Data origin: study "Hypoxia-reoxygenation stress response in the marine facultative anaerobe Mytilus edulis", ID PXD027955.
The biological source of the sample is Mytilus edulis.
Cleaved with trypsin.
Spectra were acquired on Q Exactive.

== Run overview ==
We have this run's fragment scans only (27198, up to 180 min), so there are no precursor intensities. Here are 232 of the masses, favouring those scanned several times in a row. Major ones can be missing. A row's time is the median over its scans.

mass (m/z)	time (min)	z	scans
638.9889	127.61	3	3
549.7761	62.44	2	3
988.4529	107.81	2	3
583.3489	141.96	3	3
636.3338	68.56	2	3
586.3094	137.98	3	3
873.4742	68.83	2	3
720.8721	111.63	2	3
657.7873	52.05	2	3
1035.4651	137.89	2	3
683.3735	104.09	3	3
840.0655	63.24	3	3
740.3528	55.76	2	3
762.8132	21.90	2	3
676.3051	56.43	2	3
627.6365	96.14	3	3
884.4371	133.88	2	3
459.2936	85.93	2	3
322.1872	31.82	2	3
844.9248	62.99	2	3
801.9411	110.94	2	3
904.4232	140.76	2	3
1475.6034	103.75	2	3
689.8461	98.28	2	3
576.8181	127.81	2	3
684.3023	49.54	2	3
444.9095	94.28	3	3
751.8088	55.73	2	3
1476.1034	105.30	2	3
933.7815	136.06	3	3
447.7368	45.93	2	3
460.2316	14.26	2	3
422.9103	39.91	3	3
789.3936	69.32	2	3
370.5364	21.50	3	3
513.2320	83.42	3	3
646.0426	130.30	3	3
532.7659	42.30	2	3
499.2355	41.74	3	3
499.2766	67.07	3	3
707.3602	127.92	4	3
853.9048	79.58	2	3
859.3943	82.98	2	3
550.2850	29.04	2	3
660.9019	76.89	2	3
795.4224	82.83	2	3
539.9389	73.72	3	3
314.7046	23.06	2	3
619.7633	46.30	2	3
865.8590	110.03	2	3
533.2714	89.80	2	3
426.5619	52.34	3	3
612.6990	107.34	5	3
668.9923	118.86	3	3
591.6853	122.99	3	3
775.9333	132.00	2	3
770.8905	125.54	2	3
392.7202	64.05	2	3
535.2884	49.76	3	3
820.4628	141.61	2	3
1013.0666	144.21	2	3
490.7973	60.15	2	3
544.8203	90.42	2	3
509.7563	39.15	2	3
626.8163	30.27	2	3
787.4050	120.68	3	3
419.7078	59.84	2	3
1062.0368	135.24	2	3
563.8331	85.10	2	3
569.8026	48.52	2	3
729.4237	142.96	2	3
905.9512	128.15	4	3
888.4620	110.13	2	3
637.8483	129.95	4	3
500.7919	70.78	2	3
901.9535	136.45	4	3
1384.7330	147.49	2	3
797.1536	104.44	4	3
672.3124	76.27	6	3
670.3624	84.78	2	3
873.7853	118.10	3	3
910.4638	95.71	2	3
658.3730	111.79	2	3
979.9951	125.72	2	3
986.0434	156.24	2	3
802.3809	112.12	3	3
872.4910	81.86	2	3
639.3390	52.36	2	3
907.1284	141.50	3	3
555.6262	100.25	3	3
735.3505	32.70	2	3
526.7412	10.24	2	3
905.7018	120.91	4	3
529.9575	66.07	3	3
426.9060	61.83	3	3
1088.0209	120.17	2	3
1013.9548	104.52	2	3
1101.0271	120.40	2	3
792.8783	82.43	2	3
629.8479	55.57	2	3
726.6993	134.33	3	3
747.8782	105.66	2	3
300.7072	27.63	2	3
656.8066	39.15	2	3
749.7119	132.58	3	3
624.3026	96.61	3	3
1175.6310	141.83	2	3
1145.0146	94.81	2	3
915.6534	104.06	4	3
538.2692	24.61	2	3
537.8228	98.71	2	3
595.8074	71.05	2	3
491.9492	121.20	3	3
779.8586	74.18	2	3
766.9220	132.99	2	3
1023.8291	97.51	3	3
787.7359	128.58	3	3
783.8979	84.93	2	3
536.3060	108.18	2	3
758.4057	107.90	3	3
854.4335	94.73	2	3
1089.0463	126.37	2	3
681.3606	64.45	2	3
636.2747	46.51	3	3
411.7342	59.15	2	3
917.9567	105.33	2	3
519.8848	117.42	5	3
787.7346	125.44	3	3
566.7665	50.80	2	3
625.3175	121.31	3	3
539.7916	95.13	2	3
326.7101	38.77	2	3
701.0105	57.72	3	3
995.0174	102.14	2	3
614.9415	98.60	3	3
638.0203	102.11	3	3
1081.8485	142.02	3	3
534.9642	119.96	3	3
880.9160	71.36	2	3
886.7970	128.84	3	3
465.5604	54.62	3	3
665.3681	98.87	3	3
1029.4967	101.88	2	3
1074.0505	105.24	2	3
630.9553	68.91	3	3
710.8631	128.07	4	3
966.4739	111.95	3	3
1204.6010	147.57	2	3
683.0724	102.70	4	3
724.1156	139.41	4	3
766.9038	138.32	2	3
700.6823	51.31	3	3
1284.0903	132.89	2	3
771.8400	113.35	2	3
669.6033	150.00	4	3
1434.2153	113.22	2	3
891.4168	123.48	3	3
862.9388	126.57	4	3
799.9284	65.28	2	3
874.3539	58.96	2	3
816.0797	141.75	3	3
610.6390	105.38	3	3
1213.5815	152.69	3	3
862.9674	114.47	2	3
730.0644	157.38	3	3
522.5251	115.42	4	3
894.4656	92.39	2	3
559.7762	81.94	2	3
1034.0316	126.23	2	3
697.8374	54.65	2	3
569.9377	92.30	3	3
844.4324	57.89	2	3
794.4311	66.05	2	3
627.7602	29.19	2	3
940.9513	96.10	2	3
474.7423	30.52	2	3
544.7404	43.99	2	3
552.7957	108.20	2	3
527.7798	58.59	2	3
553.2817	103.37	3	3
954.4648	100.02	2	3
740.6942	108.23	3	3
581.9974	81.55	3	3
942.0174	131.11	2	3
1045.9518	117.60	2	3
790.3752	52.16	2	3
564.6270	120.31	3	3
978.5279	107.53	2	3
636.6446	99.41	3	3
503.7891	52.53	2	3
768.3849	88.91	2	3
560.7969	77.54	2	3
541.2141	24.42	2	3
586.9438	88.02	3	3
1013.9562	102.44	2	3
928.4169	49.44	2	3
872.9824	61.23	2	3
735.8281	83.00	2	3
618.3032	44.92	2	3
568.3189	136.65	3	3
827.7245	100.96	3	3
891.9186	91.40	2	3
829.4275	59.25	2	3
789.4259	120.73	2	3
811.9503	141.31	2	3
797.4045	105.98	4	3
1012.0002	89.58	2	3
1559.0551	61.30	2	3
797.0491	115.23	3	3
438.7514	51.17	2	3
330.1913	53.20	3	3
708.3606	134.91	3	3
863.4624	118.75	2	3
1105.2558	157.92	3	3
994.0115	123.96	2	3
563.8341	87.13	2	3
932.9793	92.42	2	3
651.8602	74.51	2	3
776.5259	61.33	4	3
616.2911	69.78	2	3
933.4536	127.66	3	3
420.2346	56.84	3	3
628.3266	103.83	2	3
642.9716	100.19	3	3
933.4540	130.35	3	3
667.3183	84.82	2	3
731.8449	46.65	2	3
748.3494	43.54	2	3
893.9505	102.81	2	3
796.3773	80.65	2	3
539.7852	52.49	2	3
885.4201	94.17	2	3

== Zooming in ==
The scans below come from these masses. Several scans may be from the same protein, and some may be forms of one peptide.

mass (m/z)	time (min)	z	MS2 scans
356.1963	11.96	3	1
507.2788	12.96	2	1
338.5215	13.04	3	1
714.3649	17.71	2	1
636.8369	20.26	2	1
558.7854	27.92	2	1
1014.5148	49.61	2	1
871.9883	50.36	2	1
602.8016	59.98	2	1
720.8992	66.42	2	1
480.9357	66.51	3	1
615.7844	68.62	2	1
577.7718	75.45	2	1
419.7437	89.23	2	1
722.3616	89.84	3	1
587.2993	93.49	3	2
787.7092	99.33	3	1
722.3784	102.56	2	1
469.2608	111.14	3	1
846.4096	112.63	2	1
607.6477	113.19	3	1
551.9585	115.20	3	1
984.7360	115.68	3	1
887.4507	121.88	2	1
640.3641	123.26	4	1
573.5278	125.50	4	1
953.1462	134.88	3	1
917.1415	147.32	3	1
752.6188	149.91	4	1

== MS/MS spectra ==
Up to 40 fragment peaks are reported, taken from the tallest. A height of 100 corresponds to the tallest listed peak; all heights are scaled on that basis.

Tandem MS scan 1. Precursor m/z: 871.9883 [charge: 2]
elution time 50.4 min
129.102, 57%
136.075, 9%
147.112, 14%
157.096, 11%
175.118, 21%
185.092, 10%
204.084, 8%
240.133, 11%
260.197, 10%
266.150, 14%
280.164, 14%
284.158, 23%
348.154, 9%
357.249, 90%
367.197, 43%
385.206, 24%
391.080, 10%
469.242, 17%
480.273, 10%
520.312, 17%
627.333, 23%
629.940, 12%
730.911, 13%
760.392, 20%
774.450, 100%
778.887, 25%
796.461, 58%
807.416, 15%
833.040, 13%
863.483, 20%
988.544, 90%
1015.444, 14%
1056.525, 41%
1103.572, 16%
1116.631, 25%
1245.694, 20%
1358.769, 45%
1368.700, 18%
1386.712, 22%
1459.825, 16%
Best candidate: SPVTLEKPDQKYPLK
Conf.: 0.99
Ions assigned:
129.102, 57% y1-H2O
136.075, 9% imm Y
147.112, 14% y1
157.096, 11% a2
175.118, 21% unknown
185.092, 10% b2
204.084, 8% unknown
240.133, 11% unknown
260.197, 10% y2
266.150, 14% b3-H2O
280.164, 14% unknown
284.158, 23% b3
348.154, 9% unknown
357.249, 90% y3
367.197, 43% b4-H2O
385.206, 24% b4
391.080, 10% unknown
469.242, 17% KPDQ internal
480.273, 10% b5-H2O
520.312, 17% y4
627.333, 23% b6
629.940, 12% unknown
730.911, 13% unknown
760.392, 20% unknown
774.450, 100% unknown
778.887, 25% unknown
796.461, 58% unknown
807.416, 15% unknown
833.040, 13% unknown
863.483, 20% p-NH3²⁺
988.544, 90% y8
1015.444, 14% unknown
1056.525, 41% unknown
1103.572, 16% unknown
1116.631, 25% y9
1245.694, 20% y10
1358.769, 45% y11
1368.700, 18% b12-H2O
1386.712, 22% b12
1459.825, 16% y12

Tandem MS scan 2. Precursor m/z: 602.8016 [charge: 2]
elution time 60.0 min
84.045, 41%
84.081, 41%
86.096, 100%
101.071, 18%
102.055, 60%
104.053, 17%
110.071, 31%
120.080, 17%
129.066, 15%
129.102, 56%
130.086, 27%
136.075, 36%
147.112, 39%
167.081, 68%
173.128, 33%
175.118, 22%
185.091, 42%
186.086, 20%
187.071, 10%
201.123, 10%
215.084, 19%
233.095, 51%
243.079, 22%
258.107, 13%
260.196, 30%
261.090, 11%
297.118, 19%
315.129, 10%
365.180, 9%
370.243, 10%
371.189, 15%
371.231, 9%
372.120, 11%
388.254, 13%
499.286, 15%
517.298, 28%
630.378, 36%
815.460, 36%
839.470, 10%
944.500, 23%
Best candidate: EMEGQIEQLK
Conf.: 0.90
Ions assigned:
84.045, 41% imm E-H2O
84.081, 41% imm K-NH3
86.096, 100% imm L/I
101.071, 18% imm Q
102.055, 60% a1
104.053, 17% imm M
110.071, 31% unknown
120.080, 17% unknown
129.066, 15% unknown
129.102, 56% y1-H2O
130.086, 27% y1-NH3
136.075, 36% unknown
147.112, 39% y1
167.081, 68% unknown
173.128, 33% unknown
175.118, 22% unknown
185.091, 42% unknown
186.086, 20% GQ internal
187.071, 10% EG internal
201.123, 10% unknown
215.084, 19% unknown
233.095, 51% a2
243.079, 22% b2-H2O
258.107, 13% EQ internal
260.196, 30% y2
261.090, 11% b2
297.118, 19% EGQ-H2O internal
315.129, 10% EGQ internal
365.180, 9% unknown
370.243, 10% y3-H2O
371.189, 15% QIE internal
371.231, 9% y3-NH3
372.120, 11% b3-H2O
388.254, 13% y3
499.286, 15% y4-H2O
517.298, 28% y4
630.378, 36% y5
815.460, 36% y7
839.470, 10% unknown
944.500, 23% y8

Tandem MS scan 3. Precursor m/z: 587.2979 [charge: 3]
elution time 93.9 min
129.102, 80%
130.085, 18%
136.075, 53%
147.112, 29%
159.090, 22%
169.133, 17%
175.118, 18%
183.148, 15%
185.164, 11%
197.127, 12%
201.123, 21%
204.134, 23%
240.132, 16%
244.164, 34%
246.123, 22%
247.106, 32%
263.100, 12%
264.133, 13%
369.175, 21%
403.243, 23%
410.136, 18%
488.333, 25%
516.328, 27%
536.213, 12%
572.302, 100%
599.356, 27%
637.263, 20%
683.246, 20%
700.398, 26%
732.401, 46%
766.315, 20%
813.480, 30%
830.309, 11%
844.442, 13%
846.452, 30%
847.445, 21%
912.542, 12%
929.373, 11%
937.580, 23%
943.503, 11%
Best candidate: QYFDM[+15.9949]FVLKPAAEGK
Conf.: 0.90
Ions assigned:
129.102, 80% y1-H2O
130.085, 18% y1-NH3
136.075, 53% imm Y
147.112, 29% y1
159.090, 22% unknown
169.133, 17% unknown
175.118, 18% unknown
183.148, 15% unknown
185.164, 11% unknown
197.127, 12% unknown
201.123, 21% unknown
204.134, 23% y2
240.132, 16% PAA internal
244.164, 34% unknown
246.123, 22% unknown
247.106, 32% unknown
263.100, 12% unknown
264.133, 13% a2
369.175, 21% PAAE internal
403.243, 23% unknown
410.136, 18% FDM[+15.9949] internal
488.333, 25% unknown
516.328, 27% unknown
536.213, 12% b4-H2O
572.302, 100% y6
599.356, 27% unknown
637.263, 20% b5-CH4SO
683.246, 20% b5-H2O
700.398, 26% y7
732.401, 46% unknown
766.315, 20% unknown
813.480, 30% y8
830.309, 11% b6-H2O
844.442, 13% unknown
846.452, 30% unknown
847.445, 21% unknown
912.542, 12% y9
929.373, 11% b7-H2O
937.580, 23% unknown
943.503, 11% unknown

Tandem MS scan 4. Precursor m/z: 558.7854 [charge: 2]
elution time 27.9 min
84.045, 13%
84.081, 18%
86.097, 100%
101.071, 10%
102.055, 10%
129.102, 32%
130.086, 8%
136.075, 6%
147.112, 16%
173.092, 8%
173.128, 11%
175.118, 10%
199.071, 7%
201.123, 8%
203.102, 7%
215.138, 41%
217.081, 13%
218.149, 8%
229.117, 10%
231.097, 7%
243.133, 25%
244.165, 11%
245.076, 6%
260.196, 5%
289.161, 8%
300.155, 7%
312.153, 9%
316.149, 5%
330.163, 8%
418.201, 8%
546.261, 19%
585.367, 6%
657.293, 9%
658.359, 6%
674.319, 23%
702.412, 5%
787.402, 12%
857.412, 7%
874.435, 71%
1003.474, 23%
Best candidate: IESLQQENR
Conf.: 0.99
Ions assigned:
84.045, 13% imm E-H2O
84.081, 18% unknown
86.097, 100% imm L/I
101.071, 10% imm Q
102.055, 10% imm E
129.102, 32% unknown
130.086, 8% unknown
136.075, 6% unknown
147.112, 16% unknown
173.092, 8% unknown
173.128, 11% SL-CO internal
175.118, 10% y1
199.071, 7% ES-H2O internal
201.123, 8% SL internal
203.102, 7% unknown
215.138, 41% a2
217.081, 13% ES internal
218.149, 8% unknown
229.117, 10% unknown
231.097, 7% unknown
243.133, 25% b2
244.165, 11% unknown
245.076, 6% unknown
260.196, 5% unknown
289.161, 8% y2
300.155, 7% unknown
312.153, 9% b3-H2O
316.149, 5% unknown
330.163, 8% b3
418.201, 8% y3
546.261, 19% y4
585.367, 6% unknown
657.293, 9% y5-NH3
658.359, 6% unknown
674.319, 23% y5
702.412, 5% unknown
787.402, 12% y6
857.412, 7% y7-NH3
874.435, 71% y7
1003.474, 23% y8

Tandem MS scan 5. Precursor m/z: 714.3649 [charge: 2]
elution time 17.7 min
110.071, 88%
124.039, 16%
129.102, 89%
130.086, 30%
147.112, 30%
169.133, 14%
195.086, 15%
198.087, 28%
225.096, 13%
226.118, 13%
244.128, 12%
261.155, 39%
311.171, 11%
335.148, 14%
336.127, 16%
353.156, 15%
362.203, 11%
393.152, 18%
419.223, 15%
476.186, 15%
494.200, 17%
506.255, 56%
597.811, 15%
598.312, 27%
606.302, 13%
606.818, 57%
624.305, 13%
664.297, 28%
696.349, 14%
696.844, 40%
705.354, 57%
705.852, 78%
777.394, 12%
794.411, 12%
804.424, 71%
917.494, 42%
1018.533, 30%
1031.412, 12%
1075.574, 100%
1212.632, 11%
Best candidate: QSHGTIGLQSGTNK
Conf.: 0.99
Ions assigned:
110.071, 88% imm H
124.039, 16% unknown
129.102, 89% y1-H2O
130.086, 30% y1-NH3
147.112, 30% y1
169.133, 14% unknown
195.086, 15% HG internal
198.087, 28% b2-H2O
225.096, 13% SH internal
226.118, 13% unknown
244.128, 12% y2-NH3
261.155, 39% y2
311.171, 11% unknown
335.148, 14% b3-H2O
336.127, 16% b3-NH3
353.156, 15% b3
362.203, 11% y3
393.152, 18% b4-NH3
419.223, 15% y4
476.186, 15% unknown
494.200, 17% b5-NH3
506.255, 56% y5
597.811, 15% y12-H2O²⁺
598.312, 27% y12-NH3²⁺
606.302, 13% b6-H2O
606.818, 57% y12²⁺
624.305, 13% b6
664.297, 28% b7-NH3
696.349, 14% unknown
696.844, 40% unknown
705.354, 57% p-H2O²⁺
705.852, 78% p-NH3²⁺
777.394, 12% b8-NH3
794.411, 12% b8
804.424, 71% y8
917.494, 42% y9
1018.533, 30% unknown
1031.412, 12% unknown
1075.574, 100% y11
1212.632, 11% y12

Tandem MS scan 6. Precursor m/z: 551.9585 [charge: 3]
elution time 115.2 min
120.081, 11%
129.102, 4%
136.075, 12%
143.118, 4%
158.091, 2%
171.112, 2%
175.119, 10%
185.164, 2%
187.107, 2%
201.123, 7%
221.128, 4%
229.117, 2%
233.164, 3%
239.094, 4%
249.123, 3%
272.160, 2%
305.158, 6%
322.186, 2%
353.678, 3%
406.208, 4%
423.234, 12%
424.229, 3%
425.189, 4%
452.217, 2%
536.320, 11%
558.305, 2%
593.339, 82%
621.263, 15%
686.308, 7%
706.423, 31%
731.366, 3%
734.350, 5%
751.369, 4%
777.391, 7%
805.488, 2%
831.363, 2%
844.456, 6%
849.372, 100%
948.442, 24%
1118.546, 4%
Best candidate: YGREDLDVLGLTFR
Conf.: 0.99
Ions assigned:
120.081, 11% imm F
129.102, 4% unknown
136.075, 12% imm Y
143.118, 4% LG-CO internal
158.091, 2% y1-NH3
171.112, 2% LG internal
175.119, 10% y1
185.164, 2% unknown
187.107, 2% unknown
201.123, 7% DL-CO internal
221.128, 4% TF-CO internal
229.117, 2% DL internal
233.164, 3% unknown
239.094, 4% unknown
249.123, 3% TF internal
272.160, 2% GLT internal
305.158, 6% y2-NH3
322.186, 2% y2
353.678, 3% unknown
406.208, 4% y3-NH3
423.234, 12% y3
424.229, 3% unknown
425.189, 4% b7²⁺
452.217, 2% unknown
536.320, 11% y4
558.305, 2% unknown
593.339, 82% y5
621.263, 15% b5
686.308, 7% unknown
706.423, 31% y6
731.366, 3% b13-H2O²⁺
734.350, 5% b6
751.369, 4% unknown
777.391, 7% unknown
805.488, 2% y7
831.363, 2% b7-H2O
844.456, 6% unknown
849.372, 100% b7
948.442, 24% b8
1118.546, 4% b10

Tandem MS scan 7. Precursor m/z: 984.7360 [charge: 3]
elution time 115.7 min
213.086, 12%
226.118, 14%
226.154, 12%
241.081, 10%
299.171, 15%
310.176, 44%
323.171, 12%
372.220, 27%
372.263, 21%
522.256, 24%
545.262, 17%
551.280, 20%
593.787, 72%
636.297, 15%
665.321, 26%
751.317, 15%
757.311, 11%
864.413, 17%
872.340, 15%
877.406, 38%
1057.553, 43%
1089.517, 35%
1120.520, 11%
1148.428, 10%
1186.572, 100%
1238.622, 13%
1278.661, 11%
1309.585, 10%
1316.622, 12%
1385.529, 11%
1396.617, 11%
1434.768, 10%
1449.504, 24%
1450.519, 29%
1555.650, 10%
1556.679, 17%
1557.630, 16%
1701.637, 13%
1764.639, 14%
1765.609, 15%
Best candidate: no reliable match

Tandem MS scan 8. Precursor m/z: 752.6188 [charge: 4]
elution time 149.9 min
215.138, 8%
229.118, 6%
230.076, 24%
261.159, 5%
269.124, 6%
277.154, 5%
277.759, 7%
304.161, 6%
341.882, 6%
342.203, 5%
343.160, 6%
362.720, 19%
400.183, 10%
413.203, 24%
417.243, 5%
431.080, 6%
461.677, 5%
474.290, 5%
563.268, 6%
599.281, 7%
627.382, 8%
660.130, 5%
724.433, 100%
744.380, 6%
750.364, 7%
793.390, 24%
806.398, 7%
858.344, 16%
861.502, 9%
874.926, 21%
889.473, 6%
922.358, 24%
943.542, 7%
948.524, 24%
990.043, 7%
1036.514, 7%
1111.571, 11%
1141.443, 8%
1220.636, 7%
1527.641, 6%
Best candidate: DNLGFPVTDWLYSSWNYSHPPLLER isolated at M+1
Conf.: 0.99
Ions assigned:
215.138, 8% unknown
229.118, 6% unknown
230.076, 24% b2
261.159, 5% unknown
269.124, 6% unknown
277.154, 5% LY internal
277.759, 7% unknown
304.161, 6% y2
341.882, 6% unknown
342.203, 5% unknown
343.160, 6% b3
362.720, 19% y6²⁺
400.183, 10% b4
413.203, 24% PVTD internal
417.243, 5% y3
431.080, 6% unknown
461.677, 5% unknown
474.290, 5% unknown
563.268, 6% unknown
599.281, 7% PVTDW internal
627.382, 8% y5
660.130, 5% unknown
724.433, 100% y6
744.380, 6% unknown
750.364, 7% unknown
793.390, 24% y13²⁺
806.398, 7% unknown
858.344, 16% unknown
861.502, 9% unknown
874.926, 21% y14²⁺
889.473, 6% unknown
922.358, 24% unknown
943.542, 7% unknown
948.524, 24% y8
990.043, 7% unknown
1036.514, 7% unknown
1111.571, 11% unknown
1141.443, 8% unknown
1220.636, 7% unknown
1527.641, 6% unknown

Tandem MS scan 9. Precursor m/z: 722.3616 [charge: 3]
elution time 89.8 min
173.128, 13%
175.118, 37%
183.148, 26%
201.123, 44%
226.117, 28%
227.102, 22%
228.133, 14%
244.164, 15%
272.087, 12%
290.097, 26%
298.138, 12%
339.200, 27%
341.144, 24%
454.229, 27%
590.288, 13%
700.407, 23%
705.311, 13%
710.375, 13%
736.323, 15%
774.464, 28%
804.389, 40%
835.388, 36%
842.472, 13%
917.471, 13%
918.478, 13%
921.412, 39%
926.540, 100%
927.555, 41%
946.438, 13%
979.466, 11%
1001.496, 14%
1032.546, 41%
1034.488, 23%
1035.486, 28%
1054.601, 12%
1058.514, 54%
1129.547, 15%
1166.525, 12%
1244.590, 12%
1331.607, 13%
Best candidate: YYHGESIAINVLVDNNTNK isolated at M+1
Conf.: 0.85
Ions assigned:
173.128, 13% unknown
175.118, 37% unknown
183.148, 26% unknown
201.123, 44% unknown
226.117, 28% unknown
227.102, 22% unknown
228.133, 14% unknown
244.164, 15% unknown
272.087, 12% unknown
290.097, 26% unknown
298.138, 12% unknown
339.200, 27% unknown
341.144, 24% unknown
454.229, 27% unknown
590.288, 13% y5
700.407, 23% unknown
705.311, 13% y6
710.375, 13% unknown
736.323, 15% unknown
774.464, 28% unknown
804.389, 40% y7
835.388, 36% unknown
842.472, 13% unknown
917.471, 13% y8
918.478, 13% y8 M+1
921.412, 39% b8
926.540, 100% unknown
927.555, 41% unknown
946.438, 13% unknown
979.466, 11% unknown
1001.496, 14% unknown
1032.546, 41% unknown
1034.488, 23% b9
1035.486, 28% b9 M+1
1054.601, 12% unknown
1058.514, 54% unknown
1129.547, 15% unknown
1166.525, 12% unknown
1244.590, 12% unknown
1331.607, 13% unknown

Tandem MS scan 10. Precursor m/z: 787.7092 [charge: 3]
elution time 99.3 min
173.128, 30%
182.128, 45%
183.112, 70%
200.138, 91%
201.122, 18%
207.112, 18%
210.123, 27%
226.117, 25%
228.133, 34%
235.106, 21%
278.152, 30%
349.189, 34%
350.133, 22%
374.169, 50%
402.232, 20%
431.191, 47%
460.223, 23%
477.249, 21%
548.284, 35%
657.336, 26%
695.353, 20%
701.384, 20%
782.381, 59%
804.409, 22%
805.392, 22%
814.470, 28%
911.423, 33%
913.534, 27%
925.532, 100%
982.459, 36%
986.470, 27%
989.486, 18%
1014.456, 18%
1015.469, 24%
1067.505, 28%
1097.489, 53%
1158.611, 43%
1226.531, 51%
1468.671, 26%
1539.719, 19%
Best candidate: QVYGLNFANKEDAESFAQAMK
Conf.: 0.99
Ions assigned:
173.128, 30% unknown
182.128, 45% unknown
183.112, 70% unknown
200.138, 91% a2
201.122, 18% unknown
207.112, 18% SF-CO internal
210.123, 27% b2-H2O
226.117, 25% unknown
228.133, 34% b2
235.106, 21% SF internal
278.152, 30% y2
349.189, 34% y3
350.133, 22% unknown
374.169, 50% b3-NH3
402.232, 20% unknown
431.191, 47% b4-NH3
460.223, 23% y4-NH3
477.249, 21% y4
548.284, 35% y5
657.336, 26% b6-H2O
695.353, 20% y6
701.384, 20% unknown
782.381, 59% y7
804.409, 22% b7-H2O
805.392, 22% b7-NH3
814.470, 28% unknown
911.423, 33% y8
913.534, 27% unknown
925.532, 100% unknown
982.459, 36% y9
986.470, 27% unknown
989.486, 18% b9-H2O
1014.456, 18% unknown
1015.469, 24% unknown
1067.505, 28% y19²⁺
1097.489, 53% y10
1158.611, 43% unknown
1226.531, 51% y11
1468.671, 26% y13
1539.719, 19% y14

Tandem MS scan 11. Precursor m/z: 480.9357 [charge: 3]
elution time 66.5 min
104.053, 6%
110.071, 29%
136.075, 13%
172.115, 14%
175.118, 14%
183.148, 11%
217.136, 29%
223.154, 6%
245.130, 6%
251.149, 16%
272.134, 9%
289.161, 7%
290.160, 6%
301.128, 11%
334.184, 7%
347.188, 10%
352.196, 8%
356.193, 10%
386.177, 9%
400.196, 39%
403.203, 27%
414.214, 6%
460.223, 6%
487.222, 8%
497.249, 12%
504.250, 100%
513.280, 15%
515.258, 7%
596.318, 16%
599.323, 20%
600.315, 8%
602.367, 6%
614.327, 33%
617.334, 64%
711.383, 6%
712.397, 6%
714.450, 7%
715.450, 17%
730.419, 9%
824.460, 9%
Best candidate: VYHLTPLLTNNR
Conf.: 0.99
Ions assigned:
104.053, 6% unknown
110.071, 29% imm H
136.075, 13% imm Y
172.115, 14% unknown
175.118, 14% y1
183.148, 11% unknown
217.136, 29% unknown
223.154, 6% HL-CO internal
245.130, 6% b2-H2O
251.149, 16% HL internal
272.134, 9% y2-NH3
289.161, 7% y2
290.160, 6% unknown
301.128, 11% YH internal
334.184, 7% HLT-H2O internal
347.188, 10% b6-H2O²⁺
352.196, 8% HLT internal
356.193, 10% b6²⁺
386.177, 9% y3-NH3
400.196, 39% b3
403.203, 27% y3
414.214, 6% YHL internal
460.223, 6% unknown
487.222, 8% y4-NH3
497.249, 12% unknown
504.250, 100% y4
513.280, 15% b4
515.258, 7% YHLT internal
596.318, 16% b5-H2O
599.323, 20% y5-H2O
600.315, 8% unknown
602.367, 6% unknown
614.327, 33% b5
617.334, 64% y5
711.383, 6% b6
712.397, 6% unknown
714.450, 7% unknown
715.450, 17% unknown
730.419, 9% y6
824.460, 9% b7

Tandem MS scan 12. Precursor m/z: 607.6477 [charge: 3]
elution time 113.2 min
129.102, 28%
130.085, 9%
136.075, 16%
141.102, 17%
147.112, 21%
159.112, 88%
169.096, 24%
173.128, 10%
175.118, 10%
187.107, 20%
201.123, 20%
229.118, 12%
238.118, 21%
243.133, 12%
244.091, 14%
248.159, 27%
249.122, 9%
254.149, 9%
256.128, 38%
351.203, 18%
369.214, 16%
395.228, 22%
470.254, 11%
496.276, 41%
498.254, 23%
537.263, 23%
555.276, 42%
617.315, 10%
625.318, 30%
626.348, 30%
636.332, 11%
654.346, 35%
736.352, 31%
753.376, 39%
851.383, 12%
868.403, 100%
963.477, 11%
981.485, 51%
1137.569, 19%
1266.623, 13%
Best candidate: SVPASLEGVLDQETFTK
Conf.: 0.99
Ions assigned:
129.102, 28% y1-H2O
130.085, 9% y1-NH3
136.075, 16% unknown
141.102, 17% unknown
147.112, 21% y1
159.112, 88% a2
169.096, 24% b2-H2O
173.128, 10% SL-CO internal
175.118, 10% unknown
187.107, 20% b2
201.123, 20% SL internal
229.118, 12% LD internal
238.118, 21% PAS-H2O internal
243.133, 12% LE internal
244.091, 14% DQ internal
248.159, 27% y2
249.122, 9% TF internal
254.149, 9% unknown
256.128, 38% PAS internal
351.203, 18% unknown
369.214, 16% PASL internal
395.228, 22% y3
470.254, 11% unknown
496.276, 41% y4
498.254, 23% PASLE internal
537.263, 23% unknown
555.276, 42% PASLEG internal
617.315, 10% unknown
625.318, 30% y5
626.348, 30% unknown
636.332, 11% unknown
654.346, 35% unknown
736.352, 31% y6-NH3
753.376, 39% y6
851.383, 12% y7-NH3
868.403, 100% y7
963.477, 11% y8-H2O
981.485, 51% y8
1137.569, 19% y10
1266.623, 13% y11

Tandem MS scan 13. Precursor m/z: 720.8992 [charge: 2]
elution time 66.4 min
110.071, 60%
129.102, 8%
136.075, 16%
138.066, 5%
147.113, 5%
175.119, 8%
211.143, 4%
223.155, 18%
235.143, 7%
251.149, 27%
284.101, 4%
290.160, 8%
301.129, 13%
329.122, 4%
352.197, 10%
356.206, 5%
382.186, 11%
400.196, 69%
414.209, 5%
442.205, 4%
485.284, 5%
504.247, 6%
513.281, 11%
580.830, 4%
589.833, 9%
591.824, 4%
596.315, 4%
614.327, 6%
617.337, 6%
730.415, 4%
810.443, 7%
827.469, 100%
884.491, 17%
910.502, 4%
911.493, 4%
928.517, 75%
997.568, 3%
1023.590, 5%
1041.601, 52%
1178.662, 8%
The same neutral mass as scan 11, at another charge and at about the same time. The peaks in common include scan 11's b3, b4, b5, y1, y4, y5 and y6.
Best candidate: VYHLTPLLTNNR
Conf.: 0.99
Ions assigned:
110.071, 60% imm H
129.102, 8% unknown
136.075, 16% imm Y
138.066, 5% unknown
147.113, 5% unknown
175.119, 8% y1
211.143, 4% PL internal
223.155, 18% HL-CO internal
235.143, 7% a2
251.149, 27% HL internal
284.101, 4% unknown
290.160, 8% unknown
301.129, 13% YH internal
329.122, 4% unknown
352.197, 10% HLT internal
356.206, 5% unknown
382.186, 11% b3-H2O
400.196, 69% b3
414.209, 5% YHL internal
442.205, 4% unknown
485.284, 5% a4
504.247, 6% y4
513.281, 11% b4
580.830, 4% y10-H2O²⁺
589.833, 9% y10²⁺
591.824, 4% unknown
596.315, 4% b5-H2O
614.327, 6% b5
617.337, 6% y5
730.415, 4% y6
810.443, 7% y7-NH3
827.469, 100% y7
884.491, 17% unknown
910.502, 4% y8-H2O
911.493, 4% y8-NH3
928.517, 75% y8
997.568, 3% unknown
1023.590, 5% y9-H2O
1041.601, 52% y9
1178.662, 8% y10

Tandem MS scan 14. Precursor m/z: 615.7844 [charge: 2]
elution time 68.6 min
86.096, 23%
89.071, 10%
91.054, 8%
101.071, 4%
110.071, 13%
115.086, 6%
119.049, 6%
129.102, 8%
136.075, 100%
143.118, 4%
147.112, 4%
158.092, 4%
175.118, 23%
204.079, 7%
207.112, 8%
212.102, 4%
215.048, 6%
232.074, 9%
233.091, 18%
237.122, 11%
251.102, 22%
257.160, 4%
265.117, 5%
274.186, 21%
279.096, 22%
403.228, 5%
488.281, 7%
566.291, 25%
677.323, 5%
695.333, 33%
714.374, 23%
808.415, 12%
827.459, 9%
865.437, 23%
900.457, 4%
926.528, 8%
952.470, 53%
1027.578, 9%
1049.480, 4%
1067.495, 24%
Best candidate: YDSGLEYEVR
Conf.: 0.99
Ions assigned:
86.096, 23% imm L/I
89.071, 10% unknown
91.054, 8% unknown
101.071, 4% unknown
110.071, 13% unknown
115.086, 6% unknown
119.049, 6% unknown
129.102, 8% unknown
136.075, 100% imm Y
143.118, 4% unknown
147.112, 4% unknown
158.092, 4% y1-NH3
175.118, 23% y1
204.079, 7% unknown
207.112, 8% unknown
212.102, 4% unknown
215.048, 6% unknown
232.074, 9% unknown
233.091, 18% unknown
237.122, 11% unknown
251.102, 22% a2
257.160, 4% y2-NH3
265.117, 5% unknown
274.186, 21% y2
279.096, 22% b2
403.228, 5% y3
488.281, 7% unknown
566.291, 25% y4
677.323, 5% y5-H2O
695.333, 33% y5
714.374, 23% unknown
808.415, 12% y6
827.459, 9% unknown
865.437, 23% y7
900.457, 4% unknown
926.528, 8% unknown
952.470, 53% y8
1027.578, 9% unknown
1049.480, 4% y9-H2O
1067.495, 24% y9
Another precursor seems to contribute: AC[+57.0215]AYTNHTVLPEALER/3 at m/z 615.64, with b2 232.074, y4 488.281, y6 714.374, y7 827.459, y8 926.528, y9 1027.578

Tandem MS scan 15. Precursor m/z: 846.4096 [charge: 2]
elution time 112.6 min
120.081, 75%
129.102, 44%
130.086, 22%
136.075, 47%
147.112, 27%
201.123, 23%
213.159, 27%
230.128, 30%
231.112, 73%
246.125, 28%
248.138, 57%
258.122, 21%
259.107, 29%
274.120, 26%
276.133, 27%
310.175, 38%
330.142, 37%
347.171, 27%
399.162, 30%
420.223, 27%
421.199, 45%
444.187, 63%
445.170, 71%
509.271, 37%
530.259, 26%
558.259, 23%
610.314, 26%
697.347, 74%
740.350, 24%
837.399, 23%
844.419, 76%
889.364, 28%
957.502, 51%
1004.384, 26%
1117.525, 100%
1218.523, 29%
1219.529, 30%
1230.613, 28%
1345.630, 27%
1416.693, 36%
Best candidate: QFADIC[+57.0215]LFSTAQYK
Conf.: 0.99
Ions assigned:
120.081, 75% imm F
129.102, 44% y1-H2O
130.086, 22% y1-NH3
136.075, 47% imm Y
147.112, 27% y1
201.123, 23% unknown
213.159, 27% unknown
230.128, 30% unknown
231.112, 73% unknown
246.125, 28% IC[+57.0215]-CO internal
248.138, 57% a2
258.122, 21% b2-H2O
259.107, 29% b2-NH3
274.120, 26% IC[+57.0215] internal
276.133, 27% b2
310.175, 38% y2
330.142, 37% b3-NH3
347.171, 27% b3
399.162, 30% unknown
420.223, 27% y3-H2O
421.199, 45% unknown
444.187, 63% b4-H2O
445.170, 71% b4-NH3
509.271, 37% y4
530.259, 26% unknown
558.259, 23% b5-NH3
610.314, 26% y5
697.347, 74% y6
740.350, 24% unknown
837.399, 23% p-H2O²⁺
844.419, 76% y7
889.364, 28% unknown
957.502, 51% y8
1004.384, 26% unknown
1117.525, 100% y9
1218.523, 29% unknown
1219.529, 30% unknown
1230.613, 28% y10
1345.630, 27% y11
1416.693, 36% y12

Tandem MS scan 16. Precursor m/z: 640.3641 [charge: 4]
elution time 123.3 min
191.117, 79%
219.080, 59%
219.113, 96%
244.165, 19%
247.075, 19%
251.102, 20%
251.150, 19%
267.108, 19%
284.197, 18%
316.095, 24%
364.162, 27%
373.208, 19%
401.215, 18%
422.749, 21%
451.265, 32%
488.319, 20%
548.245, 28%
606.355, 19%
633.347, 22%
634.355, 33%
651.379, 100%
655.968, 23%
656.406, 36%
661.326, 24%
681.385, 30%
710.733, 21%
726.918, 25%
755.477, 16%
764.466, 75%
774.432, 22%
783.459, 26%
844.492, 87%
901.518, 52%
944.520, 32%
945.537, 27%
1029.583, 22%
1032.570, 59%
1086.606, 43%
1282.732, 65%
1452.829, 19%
Best candidate: FALPSPEHILGLPVGQHIYLTVR isolated at M+1
Conf.: 0.99
Ions assigned:
191.117, 79% a2
219.080, 59% unknown
219.113, 96% b2
244.165, 19% unknown
247.075, 19% unknown
251.102, 20% unknown
251.150, 19% HI internal
267.108, 19% EH internal
284.197, 18% ILG internal
316.095, 24% unknown
364.162, 27% PEH internal
373.208, 19% unknown
401.215, 18% unknown
422.749, 21% unknown
451.265, 32% y7²⁺
488.319, 20% y4
548.245, 28% PSPEH internal
606.355, 19% unknown
633.347, 22% y11-NH3²⁺
634.355, 33% y5-NH3
651.379, 100% y5
655.968, 23% unknown
656.406, 36% unknown
661.326, 24% PSPEHI internal
681.385, 30% y18³⁺
710.733, 21% unknown
726.918, 25% y13²⁺
755.477, 16% unknown
764.466, 75% y6
774.432, 22% unknown
783.459, 26% y14²⁺
844.492, 87% unknown
901.518, 52% y7
944.520, 32% unknown
945.537, 27% unknown
1029.583, 22% y8
1032.570, 59% unknown
1086.606, 43% y9
1282.732, 65% y11
1452.829, 19% y13

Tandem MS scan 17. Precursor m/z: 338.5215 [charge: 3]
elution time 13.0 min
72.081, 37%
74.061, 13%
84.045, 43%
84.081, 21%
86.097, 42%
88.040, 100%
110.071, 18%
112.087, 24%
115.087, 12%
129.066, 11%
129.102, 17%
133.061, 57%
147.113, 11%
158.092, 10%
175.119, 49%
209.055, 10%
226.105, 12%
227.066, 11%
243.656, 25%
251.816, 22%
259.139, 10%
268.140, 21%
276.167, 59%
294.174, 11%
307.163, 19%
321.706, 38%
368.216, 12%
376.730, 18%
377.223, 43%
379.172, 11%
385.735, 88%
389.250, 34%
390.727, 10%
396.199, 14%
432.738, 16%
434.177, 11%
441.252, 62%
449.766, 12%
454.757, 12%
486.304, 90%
Best candidate: DQQRPLTR
Conf.: 0.99
Ions assigned:
72.081, 37% unknown
74.061, 13% imm T
84.045, 43% imm Q-NH3
84.081, 21% unknown
86.097, 42% imm L/I
88.040, 100% a1
110.071, 18% unknown
112.087, 24% imm R-NH3
115.087, 12% unknown
129.066, 11% unknown
129.102, 17% unknown
133.061, 57% unknown
147.113, 11% unknown
158.092, 10% y1-NH3
175.119, 49% y1
209.055, 10% unknown
226.105, 12% unknown
227.066, 11% b2-NH3
243.656, 25% y4²⁺
251.816, 22% unknown
259.139, 10% y2-NH3
268.140, 21% unknown
276.167, 59% y2
294.174, 11% unknown
307.163, 19% unknown
321.706, 38% y5²⁺
368.216, 12% unknown
376.730, 18% y6-H2O²⁺
377.223, 43% y6-NH3²⁺
379.172, 11% unknown
385.735, 88% y6²⁺
389.250, 34% y3
390.727, 10% unknown
396.199, 14% unknown
432.738, 16% unknown
434.177, 11% unknown
441.252, 62% y7-NH3²⁺
449.766, 12% y7²⁺
454.757, 12% unknown
486.304, 90% y4

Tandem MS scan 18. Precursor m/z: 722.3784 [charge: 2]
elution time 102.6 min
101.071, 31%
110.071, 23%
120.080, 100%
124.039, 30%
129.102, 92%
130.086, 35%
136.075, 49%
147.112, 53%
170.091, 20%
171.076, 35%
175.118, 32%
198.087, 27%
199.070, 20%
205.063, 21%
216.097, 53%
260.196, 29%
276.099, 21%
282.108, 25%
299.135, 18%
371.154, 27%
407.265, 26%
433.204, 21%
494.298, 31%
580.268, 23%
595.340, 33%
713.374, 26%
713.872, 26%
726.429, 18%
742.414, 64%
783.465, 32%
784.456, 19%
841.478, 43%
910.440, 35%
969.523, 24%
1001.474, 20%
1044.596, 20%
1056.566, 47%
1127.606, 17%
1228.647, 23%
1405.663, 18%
Best candidate: KEGEKEEPVVGGGK isolated at M+1
Conf.: 0.40
Lower-ranked matches: TNTVRTTNVYFK, probability 0.15
The evidence is split between these peptides.
Ions assigned (best match):
101.071, 31% unknown
110.071, 23% unknown
120.080, 100% unknown
124.039, 30% unknown
129.102, 92% y1-H2O
130.086, 35% y1-NH3
136.075, 49% unknown
147.112, 53% y1
170.091, 20% unknown
171.076, 35% unknown
175.118, 32% unknown
198.087, 27% unknown
199.070, 20% unknown
205.063, 21% unknown
216.097, 53% unknown
260.196, 29% unknown
276.099, 21% unknown
282.108, 25% unknown
299.135, 18% unknown
371.154, 27% unknown
407.265, 26% unknown
433.204, 21% unknown
494.298, 31% unknown
580.268, 23% unknown
595.340, 33% unknown
713.374, 26% p-NH3²⁺
713.872, 26% p-NH3²⁺ M+1
726.429, 18% unknown
742.414, 64% y8
783.465, 32% unknown
784.456, 19% unknown
841.478, 43% unknown
910.440, 35% unknown
969.523, 24% unknown
1001.474, 20% unknown
1044.596, 20% unknown
1056.566, 47% unknown
1127.606, 17% unknown
1228.647, 23% unknown
1405.663, 18% unknown

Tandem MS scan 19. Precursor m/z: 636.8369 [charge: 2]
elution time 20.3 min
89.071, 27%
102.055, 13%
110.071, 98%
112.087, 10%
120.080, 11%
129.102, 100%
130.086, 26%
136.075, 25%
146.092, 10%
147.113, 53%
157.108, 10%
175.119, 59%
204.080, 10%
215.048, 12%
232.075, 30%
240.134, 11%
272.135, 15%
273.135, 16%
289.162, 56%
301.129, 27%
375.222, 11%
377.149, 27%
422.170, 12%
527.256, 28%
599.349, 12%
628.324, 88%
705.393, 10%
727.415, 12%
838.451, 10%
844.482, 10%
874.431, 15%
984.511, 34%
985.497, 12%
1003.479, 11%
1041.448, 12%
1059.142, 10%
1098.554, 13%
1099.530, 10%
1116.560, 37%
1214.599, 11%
Against scan 4, this peptide measures about 156.10 Da heavier. Recurring here: scan 4's y1, y2, y7 and y8.
Best candidate: RIESLQQENR
Conf.: 0.99
Ions assigned:
89.071, 27% unknown
102.055, 13% imm E
110.071, 98% unknown
112.087, 10% imm R-NH3
120.080, 11% unknown
129.102, 100% unknown
130.086, 26% unknown
136.075, 25% unknown
146.092, 10% unknown
147.113, 53% unknown
157.108, 10% y1-H2O
175.119, 59% y1
204.080, 10% unknown
215.048, 12% unknown
232.075, 30% unknown
240.134, 11% unknown
272.135, 15% y2-NH3
273.135, 16% unknown
289.162, 56% y2
301.129, 27% unknown
375.222, 11% unknown
377.149, 27% unknown
422.170, 12% unknown
527.256, 28% unknown
599.349, 12% b5
628.324, 88% p-NH3²⁺
705.393, 10% unknown
727.415, 12% b6
838.451, 10% b7-NH3
844.482, 10% unknown
874.431, 15% y7
984.511, 34% b8
985.497, 12% unknown
1003.479, 11% y8
1041.448, 12% unknown
1059.142, 10% unknown
1098.554, 13% b9
1099.530, 10% y9-NH3
1116.560, 37% y9
1214.599, 11% unknown

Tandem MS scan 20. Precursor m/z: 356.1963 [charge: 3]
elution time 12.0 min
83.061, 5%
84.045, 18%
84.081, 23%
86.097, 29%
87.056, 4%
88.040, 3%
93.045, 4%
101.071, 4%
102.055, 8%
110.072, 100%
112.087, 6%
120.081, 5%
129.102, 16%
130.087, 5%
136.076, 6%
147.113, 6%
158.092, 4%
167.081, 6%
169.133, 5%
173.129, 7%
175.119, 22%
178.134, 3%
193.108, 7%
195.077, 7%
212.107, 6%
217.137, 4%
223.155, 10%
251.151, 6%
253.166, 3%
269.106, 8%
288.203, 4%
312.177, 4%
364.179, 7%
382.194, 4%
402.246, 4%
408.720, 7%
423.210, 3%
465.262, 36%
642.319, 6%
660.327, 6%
Best candidate: HIREENLR
Conf.: 0.99
Ions assigned:
83.061, 5% unknown
84.045, 18% imm E-H2O
84.081, 23% unknown
86.097, 29% imm L/I
87.056, 4% imm N
88.040, 3% unknown
93.045, 4% unknown
101.071, 4% unknown
102.055, 8% imm E
110.072, 100% imm H
112.087, 6% imm R-NH3
120.081, 5% unknown
129.102, 16% unknown
130.087, 5% unknown
136.076, 6% unknown
147.113, 6% unknown
158.092, 4% y1-NH3
167.081, 6% unknown
169.133, 5% unknown
173.129, 7% unknown
175.119, 22% y1
178.134, 3% unknown
193.108, 7% unknown
195.077, 7% unknown
212.107, 6% unknown
217.137, 4% unknown
223.155, 10% a2
251.151, 6% b2
253.166, 3% unknown
269.106, 8% unknown
288.203, 4% y2
312.177, 4% unknown
364.179, 7% unknown
382.194, 4% unknown
402.246, 4% y3
408.720, 7% y6²⁺
423.210, 3% unknown
465.262, 36% y7²⁺
642.319, 6% y5-H2O
660.327, 6% y5

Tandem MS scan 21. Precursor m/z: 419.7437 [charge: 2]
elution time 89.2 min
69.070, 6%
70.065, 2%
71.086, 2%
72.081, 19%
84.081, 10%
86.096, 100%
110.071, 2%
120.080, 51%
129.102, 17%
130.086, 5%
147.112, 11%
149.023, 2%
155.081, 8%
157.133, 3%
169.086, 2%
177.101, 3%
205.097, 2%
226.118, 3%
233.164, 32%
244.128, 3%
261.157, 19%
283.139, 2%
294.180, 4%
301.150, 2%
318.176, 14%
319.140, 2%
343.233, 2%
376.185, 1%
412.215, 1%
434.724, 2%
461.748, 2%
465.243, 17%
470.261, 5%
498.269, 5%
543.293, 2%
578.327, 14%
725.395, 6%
Best candidate: IFLFGNK
Conf.: 0.95
Ions assigned:
69.070, 6% unknown
70.065, 2% unknown
71.086, 2% unknown
72.081, 19% unknown
84.081, 10% imm K-NH3
86.096, 100% imm L/I
110.071, 2% unknown
120.080, 51% imm F
129.102, 17% y1-H2O
130.086, 5% y1-NH3
147.112, 11% y1
149.023, 2% unknown
155.081, 8% unknown
157.133, 3% unknown
169.086, 2% unknown
177.101, 3% FG-CO internal
205.097, 2% FG internal
226.118, 3% unknown
233.164, 32% a2
244.128, 3% y2-NH3
261.157, 19% b2
283.139, 2% unknown
294.180, 4% unknown
301.150, 2% y3-NH3
318.176, 14% y3
319.140, 2% FGN internal
343.233, 2% unknown
376.185, 1% unknown
412.215, 1% unknown
434.724, 2% unknown
461.748, 2% unknown
465.243, 17% y4
470.261, 5% unknown
498.269, 5% unknown
543.293, 2% unknown
578.327, 14% b5
725.395, 6% y6

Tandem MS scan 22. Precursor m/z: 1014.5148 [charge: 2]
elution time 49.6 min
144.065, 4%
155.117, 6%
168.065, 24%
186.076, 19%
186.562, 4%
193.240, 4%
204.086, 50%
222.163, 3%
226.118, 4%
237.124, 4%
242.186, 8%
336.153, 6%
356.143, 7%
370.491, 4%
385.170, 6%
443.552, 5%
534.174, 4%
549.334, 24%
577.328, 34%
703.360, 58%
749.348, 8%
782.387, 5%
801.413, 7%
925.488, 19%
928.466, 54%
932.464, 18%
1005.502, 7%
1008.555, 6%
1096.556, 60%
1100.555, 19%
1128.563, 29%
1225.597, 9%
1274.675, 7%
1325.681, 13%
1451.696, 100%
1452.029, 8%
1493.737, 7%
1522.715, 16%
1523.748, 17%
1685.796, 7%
Best candidate: KLTYAPEEPAPQPSAEATK
Conf.: 0.90
Ions assigned:
144.065, 4% unknown
155.117, 6% unknown
168.065, 24% unknown
186.076, 19% unknown
186.562, 4% unknown
193.240, 4% unknown
204.086, 50% unknown
222.163, 3% unknown
226.118, 4% PQ internal
237.124, 4% unknown
242.186, 8% b2
336.153, 6% TYA internal
356.143, 7% PEE internal
370.491, 4% unknown
385.170, 6% PSAE internal
443.552, 5% unknown
534.174, 4% unknown
549.334, 24% a5
577.328, 34% b5
703.360, 58% y7
749.348, 8% unknown
782.387, 5% b15-NH3²⁺
801.413, 7% unknown
925.488, 19% unknown
928.466, 54% y9
932.464, 18% b8
1005.502, 7% p-H2O²⁺
1008.555, 6% unknown
1096.556, 60% y11
1100.555, 19% b10
1128.563, 29% unknown
1225.597, 9% y12
1274.675, 7% unknown
1325.681, 13% b12
1451.696, 100% y14
1452.029, 8% unknown
1493.737, 7% unknown
1522.715, 16% y15
1523.748, 17% unknown
1685.796, 7% y16

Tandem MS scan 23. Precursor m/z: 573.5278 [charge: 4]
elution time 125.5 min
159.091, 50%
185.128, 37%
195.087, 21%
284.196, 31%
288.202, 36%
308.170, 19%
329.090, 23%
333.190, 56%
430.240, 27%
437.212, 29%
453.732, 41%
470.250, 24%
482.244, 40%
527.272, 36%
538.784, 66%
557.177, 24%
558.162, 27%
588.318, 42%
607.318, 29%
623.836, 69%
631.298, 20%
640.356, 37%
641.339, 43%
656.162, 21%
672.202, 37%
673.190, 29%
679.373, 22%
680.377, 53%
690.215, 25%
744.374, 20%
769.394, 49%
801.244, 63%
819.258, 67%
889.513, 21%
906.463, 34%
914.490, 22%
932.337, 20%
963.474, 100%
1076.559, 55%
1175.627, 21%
Best candidate: QGC[+57.0215]NDDEILAVLGHELGHWK
Conf.: 0.99
Ions assigned:
159.091, 50% imm W
185.128, 37% LA internal
195.087, 21% GH internal
284.196, 31% LAV internal
288.202, 36% unknown
308.170, 19% LGH internal
329.090, 23% b3-NH3
333.190, 56% y2
430.240, 27% unknown
437.212, 29% LGHE internal
453.732, 41% y7²⁺
470.250, 24% y3
482.244, 40% y8²⁺
527.272, 36% y4
538.784, 66% y9²⁺
557.177, 24% b5-H2O
558.162, 27% b5-NH3
588.318, 42% y10²⁺
607.318, 29% unknown
623.836, 69% y11²⁺
631.298, 20% unknown
640.356, 37% y5
641.339, 43% unknown
656.162, 21% unknown
672.202, 37% b6-H2O
673.190, 29% b6-NH3
679.373, 22% unknown
680.377, 53% y12²⁺
690.215, 25% b6
744.374, 20% unknown
769.394, 49% y6
801.244, 63% b7-H2O
819.258, 67% b7
889.513, 21% unknown
906.463, 34% y7
914.490, 22% unknown
932.337, 20% b8
963.474, 100% y8
1076.559, 55% y9
1175.627, 21% y10

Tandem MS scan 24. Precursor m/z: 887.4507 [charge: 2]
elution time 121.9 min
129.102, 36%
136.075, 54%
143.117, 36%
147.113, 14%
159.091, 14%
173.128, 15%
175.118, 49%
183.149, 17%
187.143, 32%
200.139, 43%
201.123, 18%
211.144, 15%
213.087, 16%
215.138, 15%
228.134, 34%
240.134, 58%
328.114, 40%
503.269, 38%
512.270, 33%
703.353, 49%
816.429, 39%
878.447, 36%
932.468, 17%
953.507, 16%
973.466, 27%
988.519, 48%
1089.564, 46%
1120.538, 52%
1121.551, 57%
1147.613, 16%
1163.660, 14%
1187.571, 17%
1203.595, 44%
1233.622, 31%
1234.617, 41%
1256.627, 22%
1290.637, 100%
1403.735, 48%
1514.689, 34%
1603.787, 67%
Best candidate: LPDDVLFC[+57.0215]EEPLVAR isolated at M+1
Conf.: 0.85
Ions assigned:
129.102, 36% unknown
136.075, 54% unknown
143.117, 36% unknown
147.113, 14% unknown
159.091, 14% unknown
173.128, 15% unknown
175.118, 49% y1
183.149, 17% a2
187.143, 32% unknown
200.139, 43% unknown
201.123, 18% unknown
211.144, 15% b2
213.087, 16% unknown
215.138, 15% unknown
228.134, 34% unknown
240.134, 58% unknown
328.114, 40% unknown
503.269, 38% unknown
512.270, 33% unknown
703.353, 49% unknown
816.429, 39% unknown
878.447, 36% p-NH3²⁺
932.468, 17% unknown
953.507, 16% unknown
973.466, 27% y8
988.519, 48% unknown
1089.564, 46% unknown
1120.538, 52% y9
1121.551, 57% y9 M+1
1147.613, 16% unknown
1163.660, 14% unknown
1187.571, 17% unknown
1203.595, 44% unknown
1233.622, 31% y10
1234.617, 41% y10 M+1
1256.627, 22% unknown
1290.637, 100% unknown
1403.735, 48% unknown
1514.689, 34% unknown
1603.787, 67% unknown

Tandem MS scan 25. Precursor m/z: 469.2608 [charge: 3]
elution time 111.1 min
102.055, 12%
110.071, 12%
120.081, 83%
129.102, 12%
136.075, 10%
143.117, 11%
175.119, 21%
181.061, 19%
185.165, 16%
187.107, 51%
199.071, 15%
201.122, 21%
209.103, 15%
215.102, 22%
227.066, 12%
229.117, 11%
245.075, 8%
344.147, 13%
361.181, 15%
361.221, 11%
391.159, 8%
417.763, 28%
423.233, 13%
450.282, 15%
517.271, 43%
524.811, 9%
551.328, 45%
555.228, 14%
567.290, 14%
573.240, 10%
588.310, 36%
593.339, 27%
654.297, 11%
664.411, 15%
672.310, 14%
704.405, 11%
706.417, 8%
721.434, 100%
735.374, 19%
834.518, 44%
Best candidate: EDLDVLGLTFRK
Conf.: 0.99
Ions assigned:
102.055, 12% a1
110.071, 12% unknown
120.081, 83% imm F
129.102, 12% y1-H2O
136.075, 10% unknown
143.117, 11% unknown
175.119, 21% unknown
181.061, 19% unknown
185.165, 16% unknown
187.107, 51% DV-CO internal
199.071, 15% unknown
201.122, 21% DL-CO internal
209.103, 15% unknown
215.102, 22% DV internal
227.066, 12% b2-H2O
229.117, 11% DL internal
245.075, 8% b2
344.147, 13% DLD internal
361.181, 15% unknown
361.221, 11% y6²⁺
391.159, 8% unknown
417.763, 28% y7²⁺
423.233, 13% unknown
450.282, 15% y3
517.271, 43% unknown
524.811, 9% y9²⁺
551.328, 45% y4
555.228, 14% unknown
567.290, 14% unknown
573.240, 10% unknown
588.310, 36% unknown
593.339, 27% unknown
654.297, 11% unknown
664.411, 15% y5
672.310, 14% unknown
704.405, 11% y6-NH3
706.417, 8% unknown
721.434, 100% y6
735.374, 19% unknown
834.518, 44% y7

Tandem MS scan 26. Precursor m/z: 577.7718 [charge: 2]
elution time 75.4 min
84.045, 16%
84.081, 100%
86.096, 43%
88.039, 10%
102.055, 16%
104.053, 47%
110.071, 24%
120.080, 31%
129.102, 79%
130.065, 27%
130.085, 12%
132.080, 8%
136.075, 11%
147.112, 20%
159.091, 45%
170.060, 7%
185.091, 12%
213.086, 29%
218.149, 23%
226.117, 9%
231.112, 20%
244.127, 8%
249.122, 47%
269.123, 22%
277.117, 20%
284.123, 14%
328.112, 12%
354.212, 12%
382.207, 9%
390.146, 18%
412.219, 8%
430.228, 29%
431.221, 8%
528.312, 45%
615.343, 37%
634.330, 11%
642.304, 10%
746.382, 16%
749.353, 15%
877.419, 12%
Best candidate: EFMMSPGNIK isolated at M+1
Conf.: 0.99
Ions assigned:
84.045, 16% imm E-H2O
84.081, 100% imm K-NH3
86.096, 43% imm L/I
88.039, 10% unknown
102.055, 16% a1
104.053, 47% imm M
110.071, 24% unknown
120.080, 31% imm F
129.102, 79% y1-H2O
130.065, 27% unknown
130.085, 12% y1-NH3
132.080, 8% unknown
136.075, 11% unknown
147.112, 20% y1
159.091, 45% unknown
170.060, 7% unknown
185.091, 12% unknown
213.086, 29% unknown
218.149, 23% unknown
226.117, 9% unknown
231.112, 20% unknown
244.127, 8% unknown
249.122, 47% a2
269.123, 22% PGN internal
277.117, 20% b2
284.123, 14% unknown
328.112, 12% unknown
354.212, 12% unknown
382.207, 9% PGNI internal
390.146, 18% b3-H2O
412.219, 8% unknown
430.228, 29% unknown
431.221, 8% unknown
528.312, 45% y5
615.343, 37% y6
634.330, 11% unknown
642.304, 10% unknown
746.382, 16% y7
749.353, 15% unknown
877.419, 12% y8

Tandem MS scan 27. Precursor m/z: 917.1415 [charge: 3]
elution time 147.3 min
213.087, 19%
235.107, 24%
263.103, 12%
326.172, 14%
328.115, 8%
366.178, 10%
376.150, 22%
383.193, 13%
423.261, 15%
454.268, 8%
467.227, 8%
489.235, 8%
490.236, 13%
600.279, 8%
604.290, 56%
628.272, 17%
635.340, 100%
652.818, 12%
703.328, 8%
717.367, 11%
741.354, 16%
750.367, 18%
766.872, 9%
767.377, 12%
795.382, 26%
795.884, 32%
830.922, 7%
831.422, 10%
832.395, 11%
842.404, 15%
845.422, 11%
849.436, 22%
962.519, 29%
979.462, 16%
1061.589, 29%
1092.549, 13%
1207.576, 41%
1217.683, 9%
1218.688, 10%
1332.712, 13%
Best candidate: DFIDHITHIDPIDGVVLVDPDYLK
Conf.: 0.99
Ions assigned:
213.087, 19% DP internal
235.107, 24% a2
263.103, 12% b2
326.172, 14% IDP internal
328.115, 8% DPD internal
366.178, 10% IDH internal
376.150, 22% PDY internal
383.193, 13% PIDG internal
423.261, 15% y3
454.268, 8% unknown
467.227, 8% DHIT internal
489.235, 8% PDYL internal
490.236, 13% b8²⁺
600.279, 8% a5
604.290, 56% b10²⁺
628.272, 17% b5
635.340, 100% y5
652.818, 12% b11²⁺
703.328, 8% unknown
717.367, 11% unknown
741.354, 16% b6
750.367, 18% y6
766.872, 9% b13²⁺
767.377, 12% b13²⁺ M+1
795.382, 26% b14²⁺
795.884, 32% b14²⁺ M+1
830.922, 7% unknown
831.422, 10% y7-H2O
832.395, 11% unknown
842.404, 15% b7
845.422, 11% unknown
849.436, 22% y7
962.519, 29% y8
979.462, 16% b8
1061.589, 29% y9
1092.549, 13% b9
1207.576, 41% b10
1217.683, 9% y11
1218.688, 10% y11 M+1
1332.712, 13% y12

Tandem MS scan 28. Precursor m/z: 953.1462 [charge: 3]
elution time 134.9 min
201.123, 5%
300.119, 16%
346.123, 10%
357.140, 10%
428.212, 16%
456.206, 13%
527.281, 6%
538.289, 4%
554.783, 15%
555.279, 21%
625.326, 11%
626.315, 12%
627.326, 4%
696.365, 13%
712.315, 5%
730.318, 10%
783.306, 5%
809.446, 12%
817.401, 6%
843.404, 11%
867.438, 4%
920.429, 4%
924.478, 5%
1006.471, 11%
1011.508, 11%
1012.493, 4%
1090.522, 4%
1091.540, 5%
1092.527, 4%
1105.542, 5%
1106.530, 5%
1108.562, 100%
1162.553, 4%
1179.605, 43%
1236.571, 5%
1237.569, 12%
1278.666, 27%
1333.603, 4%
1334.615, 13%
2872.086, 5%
Best candidate: unassigned

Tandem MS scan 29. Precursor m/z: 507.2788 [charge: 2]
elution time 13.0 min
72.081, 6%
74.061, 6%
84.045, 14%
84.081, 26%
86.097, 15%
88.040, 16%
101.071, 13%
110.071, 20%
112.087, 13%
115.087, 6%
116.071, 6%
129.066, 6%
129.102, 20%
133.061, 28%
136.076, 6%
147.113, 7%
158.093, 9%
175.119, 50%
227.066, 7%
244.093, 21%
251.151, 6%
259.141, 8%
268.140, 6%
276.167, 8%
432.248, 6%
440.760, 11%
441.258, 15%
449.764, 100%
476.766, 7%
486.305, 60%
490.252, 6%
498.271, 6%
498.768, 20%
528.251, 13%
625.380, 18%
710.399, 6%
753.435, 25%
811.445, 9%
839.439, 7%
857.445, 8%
The same neutral mass as scan 17, at another charge and at about the same time. The peaks in common include that scan's y1, y2, y4 and y7²⁺.
Best candidate: DQQRPLTR
Conf.: 0.99
Ions assigned:
72.081, 6% unknown
74.061, 6% imm T
84.045, 14% imm Q-NH3
84.081, 26% unknown
86.097, 15% imm L/I
88.040, 16% a1
101.071, 13% imm Q
110.071, 20% unknown
112.087, 13% imm R-NH3
115.087, 6% unknown
116.071, 6% unknown
129.066, 6% unknown
129.102, 20% unknown
133.061, 28% unknown
136.076, 6% unknown
147.113, 7% unknown
158.093, 9% y1-NH3
175.119, 50% y1
227.066, 7% b2-NH3
244.093, 21% b2
251.151, 6% unknown
259.141, 8% y2-NH3
268.140, 6% unknown
276.167, 8% y2
432.248, 6% unknown
440.760, 11% y7-H2O²⁺
441.258, 15% unknown
449.764, 100% y7²⁺
476.766, 7% unknown
486.305, 60% y4
490.252, 6% unknown
498.271, 6% p-H2O²⁺
498.768, 20% p-NH3²⁺
528.251, 13% b4
625.380, 18% y5-NH3
710.399, 6% unknown
753.435, 25% y6-NH3
811.445, 9% a7
839.439, 7% b7
857.445, 8% unknown

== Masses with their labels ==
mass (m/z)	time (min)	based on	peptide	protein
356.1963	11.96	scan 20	HIREENLR	CCDC6 (A0A8S3UD39)
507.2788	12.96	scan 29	DQQRPLTR	ARRB (A0A8S3SSM3)
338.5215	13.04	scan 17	DQQRPLTR	ARRB (A0A8S3SSM3)
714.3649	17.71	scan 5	QSHGTIGLQSGTNK	Transgelin (A0A8S3UAI8)
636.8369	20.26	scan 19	RIESLQQENR	CCDC6 (A0A8S3UD39)
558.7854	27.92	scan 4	IESLQQENR	CCDC6 (A0A8S3UD39)
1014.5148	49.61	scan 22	KLTYAPEEPAPQPSAEATK	ARRB (A0A8S3SSM3)
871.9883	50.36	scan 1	SPVTLEKPDQKYPLK	NADH-cytochrome b5 reductase (A0A8S3RX71)
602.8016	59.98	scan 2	EMEGQIEQLK	ATAD3A_B (A0A8S3TS71)
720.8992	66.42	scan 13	VYHLTPLLTNNR	ARRB (A0A8S3SSM3)
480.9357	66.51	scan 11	VYHLTPLLTNNR	ARRB (A0A8S3SSM3)
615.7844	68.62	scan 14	YDSGLEYEVR	Transgelin (A0A8S3UAI8)
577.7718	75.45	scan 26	EFMMSPGNIK isolated at M+1	ARRB (A0A8S3SSM3)
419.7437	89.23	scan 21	IFLFGNK	NADH-cytochrome b5 reductase (A0A8S3RX71)
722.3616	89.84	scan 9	YYHGESIAINVLVDNNTNK isolated at M+1	ARRB (A0A8S3SSM3)
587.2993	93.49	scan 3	QYFDM[+15.9949]FVLKPAAEGK	ATAD3A_B (A0A8S3TS71)
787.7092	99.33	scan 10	QVYGLNFANKEDAESFAQAMK	ENAH (A0A8S3R2S3)
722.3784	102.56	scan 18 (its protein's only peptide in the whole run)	KEGEKEEPVVGGGK isolated at M+1 (only a guess)	CASC1 (A0A8S3TV89), if the peptide is right (rests on one peptide)
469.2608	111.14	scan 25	EDLDVLGLTFRK	ARRB (A0A8S3SSM3)
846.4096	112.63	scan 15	QFADIC[+57.0215]LFSTAQYK	ARRB (A0A8S3SSM3)
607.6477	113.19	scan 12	SVPASLEGVLDQETFTK	CAAX prenyl protease (A0A8S3TYI6)
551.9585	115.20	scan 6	YGREDLDVLGLTFR	ARRB (A0A8S3SSM3)
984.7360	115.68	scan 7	unknown	-
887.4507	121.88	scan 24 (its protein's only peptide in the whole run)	LPDDVLFC[+57.0215]EEPLVAR isolated at M+1	CASC1 (A0A8S3TV89) (rests on one peptide)
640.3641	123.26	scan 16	FALPSPEHILGLPVGQHIYLTVR isolated at M+1	NADH-cytochrome b5 reductase (A0A8S3RX71)
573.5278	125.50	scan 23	QGC[+57.0215]NDDEILAVLGHELGHWK	CAAX prenyl protease (A0A8S3TYI6)
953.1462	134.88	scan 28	unknown	-
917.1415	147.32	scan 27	DFIDHITHIDPIDGVVLVDPDYLK	ARRB (A0A8S3SSM3)
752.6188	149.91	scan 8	DNLGFPVTDWLYSSWNYSHPPLLER isolated at M+1	CAAX prenyl protease (A0A8S3TYI6)

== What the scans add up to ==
- Scans 1, 16 and 21: 3 peptides of NADH-cytochrome b5 reductase (MEDL_24810, A0A8S3RX71). These scans cover residues 27-33, 37-51 and 67-89 of its 306 residues.
- Scans 2 and 3: 2 peptides of ATAD3A_B (MEDL_49140, A0A8S3TS71). These scans cover residues 90-99 and 482-496 of its 815 residues.
- Scans 4, 19 and 20: 3 peptides of CCDC6 (MEDL_52665, A0A8S3UD39). These scans cover residues 35-44 and 268-275 of its 412 residues.
- Scans 5 and 14: 2 peptides of Transgelin (MEDL_50287, A0A8S3UAI8). These scans cover residues 50-59 and 199-212 of its 431 residues.
- Scans 6, 9, 11, 13, 15, 17, 22, 25, 26, 27 and 29: 9 peptides of ARRB (MEDL_37092, A0A8S3SSM3). These scans cover residues 38-61, 75-89, 104-111, 182-210, 220-238, 249-262 and 286-297 of its 425 residues.
- Scans 8, 12 and 23: 3 peptides of CAAX prenyl protease (MEDL_49156, A0A8S3TYI6). These scans cover residues 39-55, 327-346 and 445-469 of its 477 residues.